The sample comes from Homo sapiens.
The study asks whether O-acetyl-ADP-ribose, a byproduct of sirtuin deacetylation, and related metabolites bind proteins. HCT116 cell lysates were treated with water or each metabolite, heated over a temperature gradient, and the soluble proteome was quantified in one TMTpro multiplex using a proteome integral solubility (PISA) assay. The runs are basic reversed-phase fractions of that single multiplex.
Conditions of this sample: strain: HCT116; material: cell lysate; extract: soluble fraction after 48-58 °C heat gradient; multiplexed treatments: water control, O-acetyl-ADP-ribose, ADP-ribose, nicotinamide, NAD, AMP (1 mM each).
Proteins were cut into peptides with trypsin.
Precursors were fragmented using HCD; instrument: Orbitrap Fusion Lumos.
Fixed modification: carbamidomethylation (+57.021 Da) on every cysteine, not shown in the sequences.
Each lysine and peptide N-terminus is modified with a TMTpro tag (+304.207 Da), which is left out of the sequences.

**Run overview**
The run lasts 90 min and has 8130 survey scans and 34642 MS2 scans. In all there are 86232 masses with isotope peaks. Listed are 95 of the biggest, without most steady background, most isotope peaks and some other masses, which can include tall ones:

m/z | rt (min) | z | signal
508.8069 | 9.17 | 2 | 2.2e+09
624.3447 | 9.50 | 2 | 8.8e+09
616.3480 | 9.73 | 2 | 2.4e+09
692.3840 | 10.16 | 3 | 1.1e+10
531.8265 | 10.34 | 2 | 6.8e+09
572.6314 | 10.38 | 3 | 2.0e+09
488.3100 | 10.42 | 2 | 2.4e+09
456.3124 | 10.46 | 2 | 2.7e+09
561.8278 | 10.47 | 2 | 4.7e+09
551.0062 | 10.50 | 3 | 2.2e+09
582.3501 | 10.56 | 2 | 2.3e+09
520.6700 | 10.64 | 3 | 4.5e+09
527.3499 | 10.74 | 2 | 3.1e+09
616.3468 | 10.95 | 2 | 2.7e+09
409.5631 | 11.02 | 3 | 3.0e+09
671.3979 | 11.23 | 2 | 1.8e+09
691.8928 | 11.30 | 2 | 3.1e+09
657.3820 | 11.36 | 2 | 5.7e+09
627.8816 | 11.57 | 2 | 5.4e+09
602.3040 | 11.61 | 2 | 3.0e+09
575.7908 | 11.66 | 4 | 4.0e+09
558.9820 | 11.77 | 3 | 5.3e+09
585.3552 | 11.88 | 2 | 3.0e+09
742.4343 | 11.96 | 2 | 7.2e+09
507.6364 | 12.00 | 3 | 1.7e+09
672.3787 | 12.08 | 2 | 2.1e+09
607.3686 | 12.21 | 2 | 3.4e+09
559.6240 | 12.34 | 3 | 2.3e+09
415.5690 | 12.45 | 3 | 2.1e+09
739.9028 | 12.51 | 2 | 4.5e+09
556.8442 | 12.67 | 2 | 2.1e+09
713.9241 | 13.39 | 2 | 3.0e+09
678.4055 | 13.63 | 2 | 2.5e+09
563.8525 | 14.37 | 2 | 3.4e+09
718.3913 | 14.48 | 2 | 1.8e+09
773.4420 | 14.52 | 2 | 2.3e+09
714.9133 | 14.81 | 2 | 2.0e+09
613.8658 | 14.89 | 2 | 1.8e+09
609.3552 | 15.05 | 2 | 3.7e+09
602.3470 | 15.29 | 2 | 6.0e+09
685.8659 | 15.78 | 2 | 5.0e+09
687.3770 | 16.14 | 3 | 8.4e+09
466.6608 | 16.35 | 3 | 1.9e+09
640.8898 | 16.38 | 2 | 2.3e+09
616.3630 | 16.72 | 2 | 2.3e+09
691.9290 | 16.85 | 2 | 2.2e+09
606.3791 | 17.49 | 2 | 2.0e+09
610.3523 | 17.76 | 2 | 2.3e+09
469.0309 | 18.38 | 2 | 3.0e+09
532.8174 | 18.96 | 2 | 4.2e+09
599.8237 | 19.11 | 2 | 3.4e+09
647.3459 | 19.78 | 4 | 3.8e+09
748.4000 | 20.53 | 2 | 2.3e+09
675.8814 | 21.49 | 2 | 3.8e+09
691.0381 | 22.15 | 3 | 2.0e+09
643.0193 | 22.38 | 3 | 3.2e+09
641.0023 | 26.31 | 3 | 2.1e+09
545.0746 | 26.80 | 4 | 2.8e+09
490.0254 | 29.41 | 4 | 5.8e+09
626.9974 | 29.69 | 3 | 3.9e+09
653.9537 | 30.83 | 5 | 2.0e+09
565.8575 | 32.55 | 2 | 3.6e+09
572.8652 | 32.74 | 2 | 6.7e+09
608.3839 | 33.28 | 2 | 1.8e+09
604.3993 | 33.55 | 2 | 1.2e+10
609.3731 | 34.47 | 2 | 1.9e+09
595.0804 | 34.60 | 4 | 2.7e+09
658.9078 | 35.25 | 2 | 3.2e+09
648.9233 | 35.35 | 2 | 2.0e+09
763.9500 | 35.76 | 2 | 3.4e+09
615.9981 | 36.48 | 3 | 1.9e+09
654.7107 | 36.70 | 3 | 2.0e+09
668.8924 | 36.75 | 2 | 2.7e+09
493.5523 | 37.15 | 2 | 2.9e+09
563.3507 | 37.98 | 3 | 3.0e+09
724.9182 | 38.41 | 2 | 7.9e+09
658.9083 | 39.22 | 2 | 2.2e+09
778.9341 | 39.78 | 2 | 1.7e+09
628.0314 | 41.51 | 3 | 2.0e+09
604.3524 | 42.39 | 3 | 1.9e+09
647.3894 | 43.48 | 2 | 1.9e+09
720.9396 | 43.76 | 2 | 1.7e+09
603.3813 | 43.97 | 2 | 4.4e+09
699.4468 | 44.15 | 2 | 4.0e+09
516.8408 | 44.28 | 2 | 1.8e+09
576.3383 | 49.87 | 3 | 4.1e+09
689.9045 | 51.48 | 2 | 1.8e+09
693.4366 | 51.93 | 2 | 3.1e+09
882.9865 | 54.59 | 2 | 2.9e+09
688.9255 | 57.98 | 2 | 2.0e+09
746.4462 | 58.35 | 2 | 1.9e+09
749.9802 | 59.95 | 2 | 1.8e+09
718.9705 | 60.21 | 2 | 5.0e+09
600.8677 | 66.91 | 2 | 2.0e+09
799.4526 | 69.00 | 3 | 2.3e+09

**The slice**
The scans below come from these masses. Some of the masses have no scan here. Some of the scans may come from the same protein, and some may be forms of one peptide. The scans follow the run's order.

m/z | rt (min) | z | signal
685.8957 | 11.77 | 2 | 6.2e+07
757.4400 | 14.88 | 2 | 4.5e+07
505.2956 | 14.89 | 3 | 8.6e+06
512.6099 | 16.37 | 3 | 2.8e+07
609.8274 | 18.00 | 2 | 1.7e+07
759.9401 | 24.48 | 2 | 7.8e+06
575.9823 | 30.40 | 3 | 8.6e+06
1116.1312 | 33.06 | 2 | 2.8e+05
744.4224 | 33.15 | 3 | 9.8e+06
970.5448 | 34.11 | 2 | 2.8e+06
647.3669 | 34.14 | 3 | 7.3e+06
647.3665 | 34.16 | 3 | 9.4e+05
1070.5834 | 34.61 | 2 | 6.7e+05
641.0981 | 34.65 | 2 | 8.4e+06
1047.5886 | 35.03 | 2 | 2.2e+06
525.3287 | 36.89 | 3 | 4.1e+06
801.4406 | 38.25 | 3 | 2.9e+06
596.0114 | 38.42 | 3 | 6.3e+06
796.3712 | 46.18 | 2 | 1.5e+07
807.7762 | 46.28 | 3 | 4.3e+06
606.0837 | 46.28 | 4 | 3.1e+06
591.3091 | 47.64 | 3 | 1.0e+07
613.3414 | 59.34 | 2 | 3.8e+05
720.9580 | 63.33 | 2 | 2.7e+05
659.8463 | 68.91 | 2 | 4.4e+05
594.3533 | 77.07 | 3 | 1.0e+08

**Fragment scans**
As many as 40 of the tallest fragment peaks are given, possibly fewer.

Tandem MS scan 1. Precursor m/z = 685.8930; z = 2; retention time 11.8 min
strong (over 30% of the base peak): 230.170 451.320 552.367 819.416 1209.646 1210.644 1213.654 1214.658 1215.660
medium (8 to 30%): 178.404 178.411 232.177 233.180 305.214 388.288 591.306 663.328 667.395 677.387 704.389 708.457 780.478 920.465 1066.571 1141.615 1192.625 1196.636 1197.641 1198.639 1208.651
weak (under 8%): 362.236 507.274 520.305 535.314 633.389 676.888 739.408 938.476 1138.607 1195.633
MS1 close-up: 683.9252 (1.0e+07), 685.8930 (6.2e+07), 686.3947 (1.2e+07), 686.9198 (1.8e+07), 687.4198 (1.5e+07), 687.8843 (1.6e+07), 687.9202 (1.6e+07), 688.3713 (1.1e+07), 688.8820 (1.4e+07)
Potential peptides: {"GNDLDTK": "95%"}
Labelled peaks:
451.32: y1
552.37: y2
667.40: y3
780.48: y4
362.24: b1
591.31: b3
704.39: b4
819.42: b5
920.47: b6
676.89: precursor-H2O²⁺
305.21: tag ion
677.39: precursor-H2O²⁺+i

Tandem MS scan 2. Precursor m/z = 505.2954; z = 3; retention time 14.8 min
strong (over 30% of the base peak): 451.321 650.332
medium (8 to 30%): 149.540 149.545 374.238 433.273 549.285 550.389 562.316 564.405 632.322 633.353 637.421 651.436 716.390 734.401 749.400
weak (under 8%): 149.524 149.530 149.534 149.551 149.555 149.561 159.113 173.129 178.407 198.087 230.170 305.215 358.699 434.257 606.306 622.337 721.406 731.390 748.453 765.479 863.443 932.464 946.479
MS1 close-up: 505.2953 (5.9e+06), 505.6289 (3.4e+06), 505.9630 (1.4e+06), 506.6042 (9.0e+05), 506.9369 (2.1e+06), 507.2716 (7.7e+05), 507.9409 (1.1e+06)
Potential peptides: {"QEATESLK": "99%"}
Labelled peaks:
451.32: y1
564.41: y2
651.44: y3
433.27: b1
562.32: b2
633.35: b3
734.40: b4
863.44: b5
716.39: b4-H2O
932.46: b6-H2O
305.22: tag ion

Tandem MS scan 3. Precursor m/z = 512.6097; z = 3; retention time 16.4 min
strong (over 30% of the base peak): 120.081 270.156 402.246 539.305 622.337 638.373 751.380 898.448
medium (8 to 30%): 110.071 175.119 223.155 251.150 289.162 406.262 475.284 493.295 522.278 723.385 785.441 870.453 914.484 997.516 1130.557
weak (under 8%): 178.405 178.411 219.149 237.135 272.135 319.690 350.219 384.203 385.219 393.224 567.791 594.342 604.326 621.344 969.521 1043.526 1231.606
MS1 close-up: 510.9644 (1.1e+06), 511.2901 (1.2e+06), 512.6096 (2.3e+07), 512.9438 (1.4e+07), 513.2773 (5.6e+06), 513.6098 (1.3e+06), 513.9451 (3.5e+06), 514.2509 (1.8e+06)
Potential peptides: {"TSEEFVHINR": "99%"}
Labelled peaks:
175.12: y1
289.16: y2
402.25: y3
539.31: y4
270.16: y4²⁺
638.37: y5
319.69: y5²⁺
785.44: y6
393.22: y6²⁺
914.48: y7
1043.53: y8
1130.56: y9
406.26: b1
493.30: b2
622.34: b3
751.38: b4
898.45: b5
997.52: b6
567.79: b7²⁺
272.14: y2-NH3
385.22: y3-NH3
522.28: y4-NH3
621.34: y5-NH3
475.28: b2-H2O
604.33: b3-H2O
594.34: a3
723.39: a4
870.45: a5
969.52: a6
223.16: int(HI-CO)
237.14: int(VH)
251.15: int(HI)
350.22: int(VHI)
384.20: int(FVH)
110.07: immonium H
120.08: immonium F

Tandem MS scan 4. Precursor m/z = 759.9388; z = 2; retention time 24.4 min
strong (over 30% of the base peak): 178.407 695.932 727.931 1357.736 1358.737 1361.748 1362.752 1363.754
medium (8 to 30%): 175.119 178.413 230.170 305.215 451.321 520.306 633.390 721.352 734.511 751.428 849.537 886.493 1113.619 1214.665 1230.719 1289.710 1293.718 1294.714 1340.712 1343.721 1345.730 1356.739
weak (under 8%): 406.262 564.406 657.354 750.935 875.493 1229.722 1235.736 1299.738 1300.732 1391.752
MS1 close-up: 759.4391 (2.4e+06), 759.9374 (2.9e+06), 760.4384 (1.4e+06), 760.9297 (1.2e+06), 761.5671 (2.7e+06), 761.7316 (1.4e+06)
Potential peptides: {"TNIQNLNQLR as its M+1 isotope": "60%"}
Labelled peaks:
175.12: y1
406.26: b1
520.31: b2
633.39: b3
875.49: b5
750.94: precursor-NH3²⁺
305.22: tag ion

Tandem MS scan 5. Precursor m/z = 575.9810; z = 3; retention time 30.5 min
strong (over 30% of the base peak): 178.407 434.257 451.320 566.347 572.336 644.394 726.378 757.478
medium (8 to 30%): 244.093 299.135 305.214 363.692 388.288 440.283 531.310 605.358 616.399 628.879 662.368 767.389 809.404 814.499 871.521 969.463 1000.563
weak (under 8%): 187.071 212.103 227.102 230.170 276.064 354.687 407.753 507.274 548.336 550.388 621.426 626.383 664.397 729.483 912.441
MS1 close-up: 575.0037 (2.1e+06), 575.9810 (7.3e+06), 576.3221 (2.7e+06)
Potential peptides: {"EPLLGGECDK": "99%"}
Labelled peaks:
451.32: y1
566.35: y2
726.38: y3
363.69: y3²⁺
912.44: y5
969.46: y6
434.26: b1
531.31: b2
644.39: b3
757.48: b4
814.50: b5
871.52: b6
1000.56: b7
548.34: y2-H2O
354.69: y3-H2O²⁺
626.38: b3-H2O
616.40: a3
729.48: a4
187.07: int(GE)
244.09: int(GGE)
276.06: int(CD)
305.21: tag ion

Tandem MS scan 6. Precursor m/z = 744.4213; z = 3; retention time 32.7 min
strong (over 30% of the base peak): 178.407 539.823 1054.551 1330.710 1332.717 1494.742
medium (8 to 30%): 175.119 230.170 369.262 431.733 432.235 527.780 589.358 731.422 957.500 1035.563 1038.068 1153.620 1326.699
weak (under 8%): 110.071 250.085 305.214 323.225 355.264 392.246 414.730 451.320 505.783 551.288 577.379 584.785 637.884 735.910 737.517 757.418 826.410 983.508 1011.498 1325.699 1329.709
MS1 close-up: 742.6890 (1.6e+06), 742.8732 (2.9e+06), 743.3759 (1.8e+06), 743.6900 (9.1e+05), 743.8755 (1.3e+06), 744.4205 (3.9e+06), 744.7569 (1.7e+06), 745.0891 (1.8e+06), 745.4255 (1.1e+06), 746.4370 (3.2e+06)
Potential peptides: {"KPEDVPPEILSNER": "90%"}
Labelled peaks:
175.12: y1
957.50: y8
1054.55: y9
527.78: y9²⁺
1153.62: y10
1494.74: y13
737.52: b1
369.26: b1²⁺
539.82: b4²⁺
589.36: b5²⁺
637.88: b6²⁺
305.21: tag ion

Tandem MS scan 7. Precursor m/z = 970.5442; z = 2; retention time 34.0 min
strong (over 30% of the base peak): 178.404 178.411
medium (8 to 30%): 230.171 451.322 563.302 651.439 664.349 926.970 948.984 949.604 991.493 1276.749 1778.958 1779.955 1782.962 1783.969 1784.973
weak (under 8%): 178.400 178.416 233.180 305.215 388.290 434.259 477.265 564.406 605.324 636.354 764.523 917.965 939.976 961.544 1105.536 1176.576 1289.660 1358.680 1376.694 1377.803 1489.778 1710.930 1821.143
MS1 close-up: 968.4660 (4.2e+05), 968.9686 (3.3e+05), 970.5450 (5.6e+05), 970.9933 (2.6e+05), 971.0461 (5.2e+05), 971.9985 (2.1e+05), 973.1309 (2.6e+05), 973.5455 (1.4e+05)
Potential peptides: {"EETPTEGGALSLK": "99%"}
Labelled peaks:
451.32: y1
564.41: y2
651.44: y3
764.52: y4
949.60: y7
1276.75: y10
1377.80: y11
434.26: b1
563.30: b2
664.35: b3
991.49: b6
1105.54: b8
1176.58: b9
1289.66: b10
1376.69: b11
1489.78: b12
1358.68: b11-H2O
636.35: a3
961.54: precursor-H2O²⁺
305.22: tag ion

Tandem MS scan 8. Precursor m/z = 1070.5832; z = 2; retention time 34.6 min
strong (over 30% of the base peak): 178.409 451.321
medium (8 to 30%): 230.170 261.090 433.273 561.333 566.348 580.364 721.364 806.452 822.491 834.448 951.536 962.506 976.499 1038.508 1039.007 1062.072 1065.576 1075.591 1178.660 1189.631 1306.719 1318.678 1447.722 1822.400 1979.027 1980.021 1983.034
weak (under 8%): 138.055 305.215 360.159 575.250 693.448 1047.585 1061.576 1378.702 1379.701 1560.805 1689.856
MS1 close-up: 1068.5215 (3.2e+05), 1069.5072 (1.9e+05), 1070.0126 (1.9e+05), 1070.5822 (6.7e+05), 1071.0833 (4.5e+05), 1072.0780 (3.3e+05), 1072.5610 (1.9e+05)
Potential peptides: {"QQCIQLNEEIEK": "99%"}
Labelled peaks:
451.32: y1
580.36: y2
693.45: y3
822.49: y4
951.54: y5
1065.58: y6
1178.66: y7
1306.72: y8
433.27: b1
561.33: b2
721.36: b3
834.45: b4
962.51: b5
1075.59: b6
1189.63: b7
1318.68: b8
1447.72: b9
1560.81: b10
1689.86: b11
806.45: a4
1061.58: precursor-H2O²⁺
1062.07: precursor-NH3²⁺
305.22: tag ion

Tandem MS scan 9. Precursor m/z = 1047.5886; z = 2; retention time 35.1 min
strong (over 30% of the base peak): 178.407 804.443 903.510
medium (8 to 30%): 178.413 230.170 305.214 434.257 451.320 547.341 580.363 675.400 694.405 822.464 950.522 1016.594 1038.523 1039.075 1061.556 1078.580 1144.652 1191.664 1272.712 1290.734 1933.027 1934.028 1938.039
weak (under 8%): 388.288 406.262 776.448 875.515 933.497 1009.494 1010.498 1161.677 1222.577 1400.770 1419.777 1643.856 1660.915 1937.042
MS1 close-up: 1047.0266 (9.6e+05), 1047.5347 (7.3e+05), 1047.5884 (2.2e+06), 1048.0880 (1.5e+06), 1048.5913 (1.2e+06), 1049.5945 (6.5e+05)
Potential peptides: {"ELQEVIQQQNEK": "99%"}
Labelled peaks:
451.32: y1
580.36: y2
694.41: y3
822.46: y4
950.52: y5
1078.58: y6
1191.66: y7
1290.73: y8
1419.78: y9
1660.92: y11
434.26: b1
547.34: b2
675.40: b3
804.44: b4
903.51: b5
1016.59: b6
1144.65: b7
1272.71: b8
1400.77: b9
1643.86: b11
933.50: y5-NH3
1061.56: y6-NH3
406.26: a1
776.45: a4
875.52: a5
1039.08: precursor-NH3²⁺
305.21: tag ion

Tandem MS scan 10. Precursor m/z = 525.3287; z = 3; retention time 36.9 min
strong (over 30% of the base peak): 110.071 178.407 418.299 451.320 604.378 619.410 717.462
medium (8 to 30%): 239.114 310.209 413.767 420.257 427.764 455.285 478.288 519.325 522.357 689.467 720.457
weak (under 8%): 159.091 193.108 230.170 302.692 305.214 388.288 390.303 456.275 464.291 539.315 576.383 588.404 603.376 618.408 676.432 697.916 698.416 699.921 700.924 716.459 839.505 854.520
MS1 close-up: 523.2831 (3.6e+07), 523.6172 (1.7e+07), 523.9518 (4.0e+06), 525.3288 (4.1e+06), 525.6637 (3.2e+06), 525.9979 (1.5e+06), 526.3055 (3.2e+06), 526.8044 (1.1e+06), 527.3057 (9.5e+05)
Potential peptides: {"IWIHTPAK": "99%"}
Labelled peaks:
451.32: y1
522.36: y2
619.41: y3
310.21: y3²⁺
720.46: y4
418.30: b1
604.38: b2
717.46: b3
854.52: b4
427.76: b4²⁺
478.29: b5²⁺
839.51: y5-H2O
420.26: y5-H2O²⁺
390.30: a1
576.38: a2
689.47: a3
519.33: precursor-H2O³⁺
239.11: int(HT)
110.07: immonium H
159.09: immonium W
305.21: tag ion

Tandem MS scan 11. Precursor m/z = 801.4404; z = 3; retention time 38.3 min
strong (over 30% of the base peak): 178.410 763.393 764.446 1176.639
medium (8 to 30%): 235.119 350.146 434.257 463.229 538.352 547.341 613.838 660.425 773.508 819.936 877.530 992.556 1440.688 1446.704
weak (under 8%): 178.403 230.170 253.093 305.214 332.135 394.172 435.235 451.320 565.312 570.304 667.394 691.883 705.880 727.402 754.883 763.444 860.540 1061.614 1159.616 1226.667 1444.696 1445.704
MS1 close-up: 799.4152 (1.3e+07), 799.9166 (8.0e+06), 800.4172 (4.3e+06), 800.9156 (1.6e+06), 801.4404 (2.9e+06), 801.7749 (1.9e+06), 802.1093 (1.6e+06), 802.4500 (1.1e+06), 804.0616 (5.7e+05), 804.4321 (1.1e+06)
Potential peptides: {"EILLSNSDPHDIPESK": "99%"}
Labelled peaks:
451.32: y1
538.35: y2
667.39: y3
764.45: y4
877.53: y5
992.56: y6
565.31: y7²⁺
1226.67: y8
613.84: y8²⁺
434.26: b1
547.34: b2
660.43: b3
773.51: b4
860.54: b5
1061.61: b7
1176.64: b8
705.88: b10²⁺
763.39: b11²⁺
819.94: b12²⁺
1159.62: b8-NH3
754.88: b11-NH3²⁺
235.12: int(PH)
253.09: int(HD)
350.15: int(DPH)
463.23: int(PHDI)
305.21: tag ion

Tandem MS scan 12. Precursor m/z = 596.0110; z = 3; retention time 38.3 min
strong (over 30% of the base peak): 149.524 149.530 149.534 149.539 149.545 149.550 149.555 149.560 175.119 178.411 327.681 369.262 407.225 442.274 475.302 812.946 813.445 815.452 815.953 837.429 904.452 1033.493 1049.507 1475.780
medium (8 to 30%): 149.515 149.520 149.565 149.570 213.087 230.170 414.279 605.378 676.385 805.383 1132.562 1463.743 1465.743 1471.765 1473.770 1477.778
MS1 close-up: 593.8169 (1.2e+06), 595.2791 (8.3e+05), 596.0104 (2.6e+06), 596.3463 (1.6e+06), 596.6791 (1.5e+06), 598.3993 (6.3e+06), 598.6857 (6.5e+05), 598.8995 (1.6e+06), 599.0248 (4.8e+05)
Potential peptides: {"KPDLFLCER": "95%"}
Labelled peaks:
175.12: y1
837.43: y6
1049.51: y8
369.26: b1²⁺
475.30: b3²⁺
605.38: b5²⁺

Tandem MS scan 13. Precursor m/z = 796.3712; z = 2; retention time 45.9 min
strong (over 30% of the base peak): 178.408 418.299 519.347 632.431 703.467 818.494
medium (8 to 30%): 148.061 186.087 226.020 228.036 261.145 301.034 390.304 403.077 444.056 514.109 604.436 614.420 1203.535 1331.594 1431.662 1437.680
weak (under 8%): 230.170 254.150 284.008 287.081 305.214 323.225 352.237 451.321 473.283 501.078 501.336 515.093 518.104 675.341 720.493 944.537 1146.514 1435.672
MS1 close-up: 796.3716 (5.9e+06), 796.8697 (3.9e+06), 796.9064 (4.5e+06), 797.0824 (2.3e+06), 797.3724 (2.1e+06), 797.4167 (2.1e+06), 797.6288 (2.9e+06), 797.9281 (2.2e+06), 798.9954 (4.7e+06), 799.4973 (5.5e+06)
Potential peptides: not identified

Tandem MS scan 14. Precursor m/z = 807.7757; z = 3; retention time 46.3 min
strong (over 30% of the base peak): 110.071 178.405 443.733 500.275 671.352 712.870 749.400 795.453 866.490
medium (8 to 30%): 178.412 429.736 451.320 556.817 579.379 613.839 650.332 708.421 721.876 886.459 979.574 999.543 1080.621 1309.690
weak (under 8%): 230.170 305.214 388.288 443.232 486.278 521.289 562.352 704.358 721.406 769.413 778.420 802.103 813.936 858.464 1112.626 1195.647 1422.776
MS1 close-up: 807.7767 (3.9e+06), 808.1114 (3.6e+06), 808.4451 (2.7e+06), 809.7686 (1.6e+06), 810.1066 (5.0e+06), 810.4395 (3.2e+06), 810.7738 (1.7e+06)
Potential peptides: {"TDEVHLLNDTLASEQK": "99%"}
Labelled peaks:
451.32: y1
579.38: y2
708.42: y3
795.45: y4
866.49: y5
979.57: y6
1080.62: y7
1195.65: y8
1309.69: y9
1422.78: y10
521.29: b2
650.33: b3
749.40: b4
886.46: b5
443.73: b5²⁺
999.54: b6
500.28: b6²⁺
1112.63: b7
556.82: b7²⁺
613.84: b8²⁺
671.35: b9²⁺
721.88: b10²⁺
778.42: b11²⁺
813.94: b12²⁺
562.35: y2-NH3
712.87: b10-H2O²⁺
769.41: b11-H2O²⁺
721.41: a4
858.46: a5
802.10: precursor-NH3³⁺
110.07: immonium H
305.21: tag ion

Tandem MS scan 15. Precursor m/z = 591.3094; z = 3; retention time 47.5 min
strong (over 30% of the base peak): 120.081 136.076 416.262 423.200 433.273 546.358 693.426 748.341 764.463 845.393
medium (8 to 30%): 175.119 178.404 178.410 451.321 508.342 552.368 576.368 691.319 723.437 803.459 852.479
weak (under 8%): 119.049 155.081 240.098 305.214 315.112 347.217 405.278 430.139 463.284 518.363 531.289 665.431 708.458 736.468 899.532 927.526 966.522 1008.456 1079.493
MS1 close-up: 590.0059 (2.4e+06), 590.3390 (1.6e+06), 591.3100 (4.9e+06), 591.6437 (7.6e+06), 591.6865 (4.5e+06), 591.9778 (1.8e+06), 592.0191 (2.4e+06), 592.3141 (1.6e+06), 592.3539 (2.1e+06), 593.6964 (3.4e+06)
Potential peptides: {"QLFAYPGCDAGIR": "99%"}
Labelled peaks:
175.12: y1
416.26: y4
531.29: y5
691.32: y6
748.34: y7
845.39: y8
423.20: y8²⁺
1008.46: y9
1079.49: y10
433.27: b1
546.36: b2
693.43: b3
764.46: b4
927.53: b5
405.28: a1
518.36: a2
665.43: a3
736.47: a4
899.53: a5
155.08: int(PG)
315.11: int(PGC)
430.14: int(PGCD)
120.08: immonium F
136.08: immonium Y
305.21: tag ion

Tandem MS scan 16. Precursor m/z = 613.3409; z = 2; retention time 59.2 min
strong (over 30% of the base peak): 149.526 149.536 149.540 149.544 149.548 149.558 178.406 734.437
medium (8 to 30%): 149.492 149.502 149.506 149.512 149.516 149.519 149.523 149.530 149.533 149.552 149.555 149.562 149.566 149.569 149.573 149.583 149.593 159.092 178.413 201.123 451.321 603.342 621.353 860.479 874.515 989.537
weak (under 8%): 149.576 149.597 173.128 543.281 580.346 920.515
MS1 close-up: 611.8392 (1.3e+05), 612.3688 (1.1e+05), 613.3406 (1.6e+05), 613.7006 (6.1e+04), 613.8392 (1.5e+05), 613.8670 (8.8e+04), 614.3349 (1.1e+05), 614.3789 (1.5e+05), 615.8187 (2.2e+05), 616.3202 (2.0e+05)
Potential peptides: {"QTSLWSLS": "55%"}
Labelled peaks:
621.35: b3
734.44: b4
920.52: b5
201.12: y2-H2O
603.34: b3-H2O
989.54: b6-H2O
159.09: immonium W

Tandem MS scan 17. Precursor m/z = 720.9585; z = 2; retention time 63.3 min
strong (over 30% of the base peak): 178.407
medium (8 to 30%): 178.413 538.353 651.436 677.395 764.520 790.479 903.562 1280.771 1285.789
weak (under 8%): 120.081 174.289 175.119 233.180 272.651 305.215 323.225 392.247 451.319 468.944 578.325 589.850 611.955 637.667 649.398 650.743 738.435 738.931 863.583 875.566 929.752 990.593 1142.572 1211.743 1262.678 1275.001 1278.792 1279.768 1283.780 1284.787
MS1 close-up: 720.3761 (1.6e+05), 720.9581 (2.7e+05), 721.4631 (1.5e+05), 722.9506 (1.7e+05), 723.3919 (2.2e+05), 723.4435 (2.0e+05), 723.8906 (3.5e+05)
Potential peptides: {"SWVLISK": "90%", "SWVLLSK": "10%"}
I/L variants: identical fragment masses.
Labelled peaks (first sequence):
451.32: y1
538.35: y2
651.44: y3
764.52: y4
863.58: y5
392.25: b1
578.33: b2
677.40: b3
790.48: b4
903.56: b5
990.59: b6
649.40: a3
875.57: a5
305.22: tag ion

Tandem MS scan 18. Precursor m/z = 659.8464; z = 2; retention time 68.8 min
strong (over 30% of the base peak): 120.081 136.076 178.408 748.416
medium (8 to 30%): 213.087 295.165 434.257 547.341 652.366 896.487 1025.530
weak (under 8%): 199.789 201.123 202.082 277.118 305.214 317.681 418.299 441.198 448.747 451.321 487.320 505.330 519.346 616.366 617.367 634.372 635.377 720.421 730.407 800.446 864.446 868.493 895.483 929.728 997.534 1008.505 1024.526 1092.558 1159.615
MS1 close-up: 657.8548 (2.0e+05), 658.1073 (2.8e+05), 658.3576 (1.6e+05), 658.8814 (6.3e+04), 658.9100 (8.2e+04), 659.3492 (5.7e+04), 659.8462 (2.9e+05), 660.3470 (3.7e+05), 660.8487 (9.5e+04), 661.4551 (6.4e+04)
Potential peptides: {"EISNFEYL": "99%"}
Labelled peaks:
295.17: y2
434.26: b1
547.34: b2
634.37: b3
748.42: b4
895.48: b5
1024.53: b6
616.37: b3-H2O
730.41: b4-H2O
519.35: a2
720.42: a4
201.12: int(IS)
202.08: int(SN)
277.12: int(FE)
120.08: immonium F
136.08: immonium Y
305.21: tag ion

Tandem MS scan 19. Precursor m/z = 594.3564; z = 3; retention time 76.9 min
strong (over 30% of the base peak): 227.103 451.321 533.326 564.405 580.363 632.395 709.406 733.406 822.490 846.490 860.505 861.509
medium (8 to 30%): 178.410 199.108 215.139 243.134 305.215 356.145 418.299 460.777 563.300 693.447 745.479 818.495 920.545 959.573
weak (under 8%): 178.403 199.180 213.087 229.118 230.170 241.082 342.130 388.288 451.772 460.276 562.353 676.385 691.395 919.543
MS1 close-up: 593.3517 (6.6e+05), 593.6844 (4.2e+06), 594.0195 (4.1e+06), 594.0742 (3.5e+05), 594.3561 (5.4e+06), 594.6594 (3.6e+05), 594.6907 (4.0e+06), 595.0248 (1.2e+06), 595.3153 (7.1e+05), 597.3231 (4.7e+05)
Potential peptides: {"EELGLILEEK": "99%"}
Labelled peaks:
451.32: y1
580.36: y2
709.41: y3
822.49: y4
563.30: b2
676.39: b3
733.41: b4
846.49: b5
959.57: b6
562.35: y2-H2O
691.40: y3-H2O
818.50: a5
215.14: int(EL-CO)
243.13: int(EL)
305.22: tag ion

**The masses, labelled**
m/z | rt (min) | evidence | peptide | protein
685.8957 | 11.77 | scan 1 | GNDLDTK | LRBA
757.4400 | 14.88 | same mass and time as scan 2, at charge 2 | QEATESLK | AKAP9
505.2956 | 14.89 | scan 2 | QEATESLK | AKAP9
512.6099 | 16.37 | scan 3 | TSEEFVHINR | LRBA
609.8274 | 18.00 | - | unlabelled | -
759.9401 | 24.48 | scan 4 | TNIQNLNQLR as its M+1 isotope (uncertain) | AKAP9, if the peptide is right
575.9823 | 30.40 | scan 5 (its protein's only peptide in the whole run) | EPLLGGECDK | ZMYM1 (rests on one peptide)
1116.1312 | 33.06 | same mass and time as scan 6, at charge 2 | KPEDVPPEILSNER | AKAP9
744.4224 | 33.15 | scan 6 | KPEDVPPEILSNER | AKAP9
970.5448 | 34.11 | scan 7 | EETPTEGGALSLK | LRBA
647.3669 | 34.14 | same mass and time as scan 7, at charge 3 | EETPTEGGALSLK | LRBA
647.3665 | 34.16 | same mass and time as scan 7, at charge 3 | EETPTEGGALSLK | LRBA
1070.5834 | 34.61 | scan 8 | QQCIQLNEEIEK | AKAP9
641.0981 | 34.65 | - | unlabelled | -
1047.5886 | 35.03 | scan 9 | ELQEVIQQQNEK | SPAG5
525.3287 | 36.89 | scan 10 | IWIHTPAK | LRBA (or a close relative)
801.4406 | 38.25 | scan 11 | EILLSNSDPHDIPESK | AKAP9
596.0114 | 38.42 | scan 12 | KPDLFLCER | IPO13
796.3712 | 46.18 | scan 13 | unlabelled | -
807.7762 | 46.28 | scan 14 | TDEVHLLNDTLASEQK | AKAP9
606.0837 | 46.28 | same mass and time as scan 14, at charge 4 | TDEVHLLNDTLASEQK | AKAP9
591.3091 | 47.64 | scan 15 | QLFAYPGCDAGIR | LRBA
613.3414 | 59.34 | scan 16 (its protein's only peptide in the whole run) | QTSLWSLS (uncertain) | NUP214, if the peptide is right (rests on one peptide)
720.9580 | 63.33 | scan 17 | SWVLISK | SPAG5 (or a close relative)
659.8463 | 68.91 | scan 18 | EISNFEYL | LRBA (or a close relative)
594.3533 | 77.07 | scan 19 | EELGLILEEK | AKAP9

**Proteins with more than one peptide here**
- Scans 1, 3, 7, 10, 15 and 18: 6 peptides of Lipopolysaccharide-responsive and beige-like anchor protein (LRBA, P50851). These scans cover residues 24-36, 578-585, 1659-1665, 2219-2226, 2399-2408 and 2813-2825 of its 2863 residues. 2 of the peptides could also come from a close relative.
- Scans 2, 6, 8, 11, 14 and 19: 6 peptides of A-kinase anchor protein 9 (AKAP9, Q99996). These scans cover residues 514-523, 834-845, 1527-1542, 1708-1721, 1887-1894 and 3200-3215 of its 3907 residues. Scan 4 may belong here too.
- Scans 9 and 17: 2 peptides of Sperm-associated antigen 5 (SPAG5, Q96R06). These scans cover residues 506-512 and 1043-1054 of its 1193 residues. 1 of the peptides could also come from a close relative.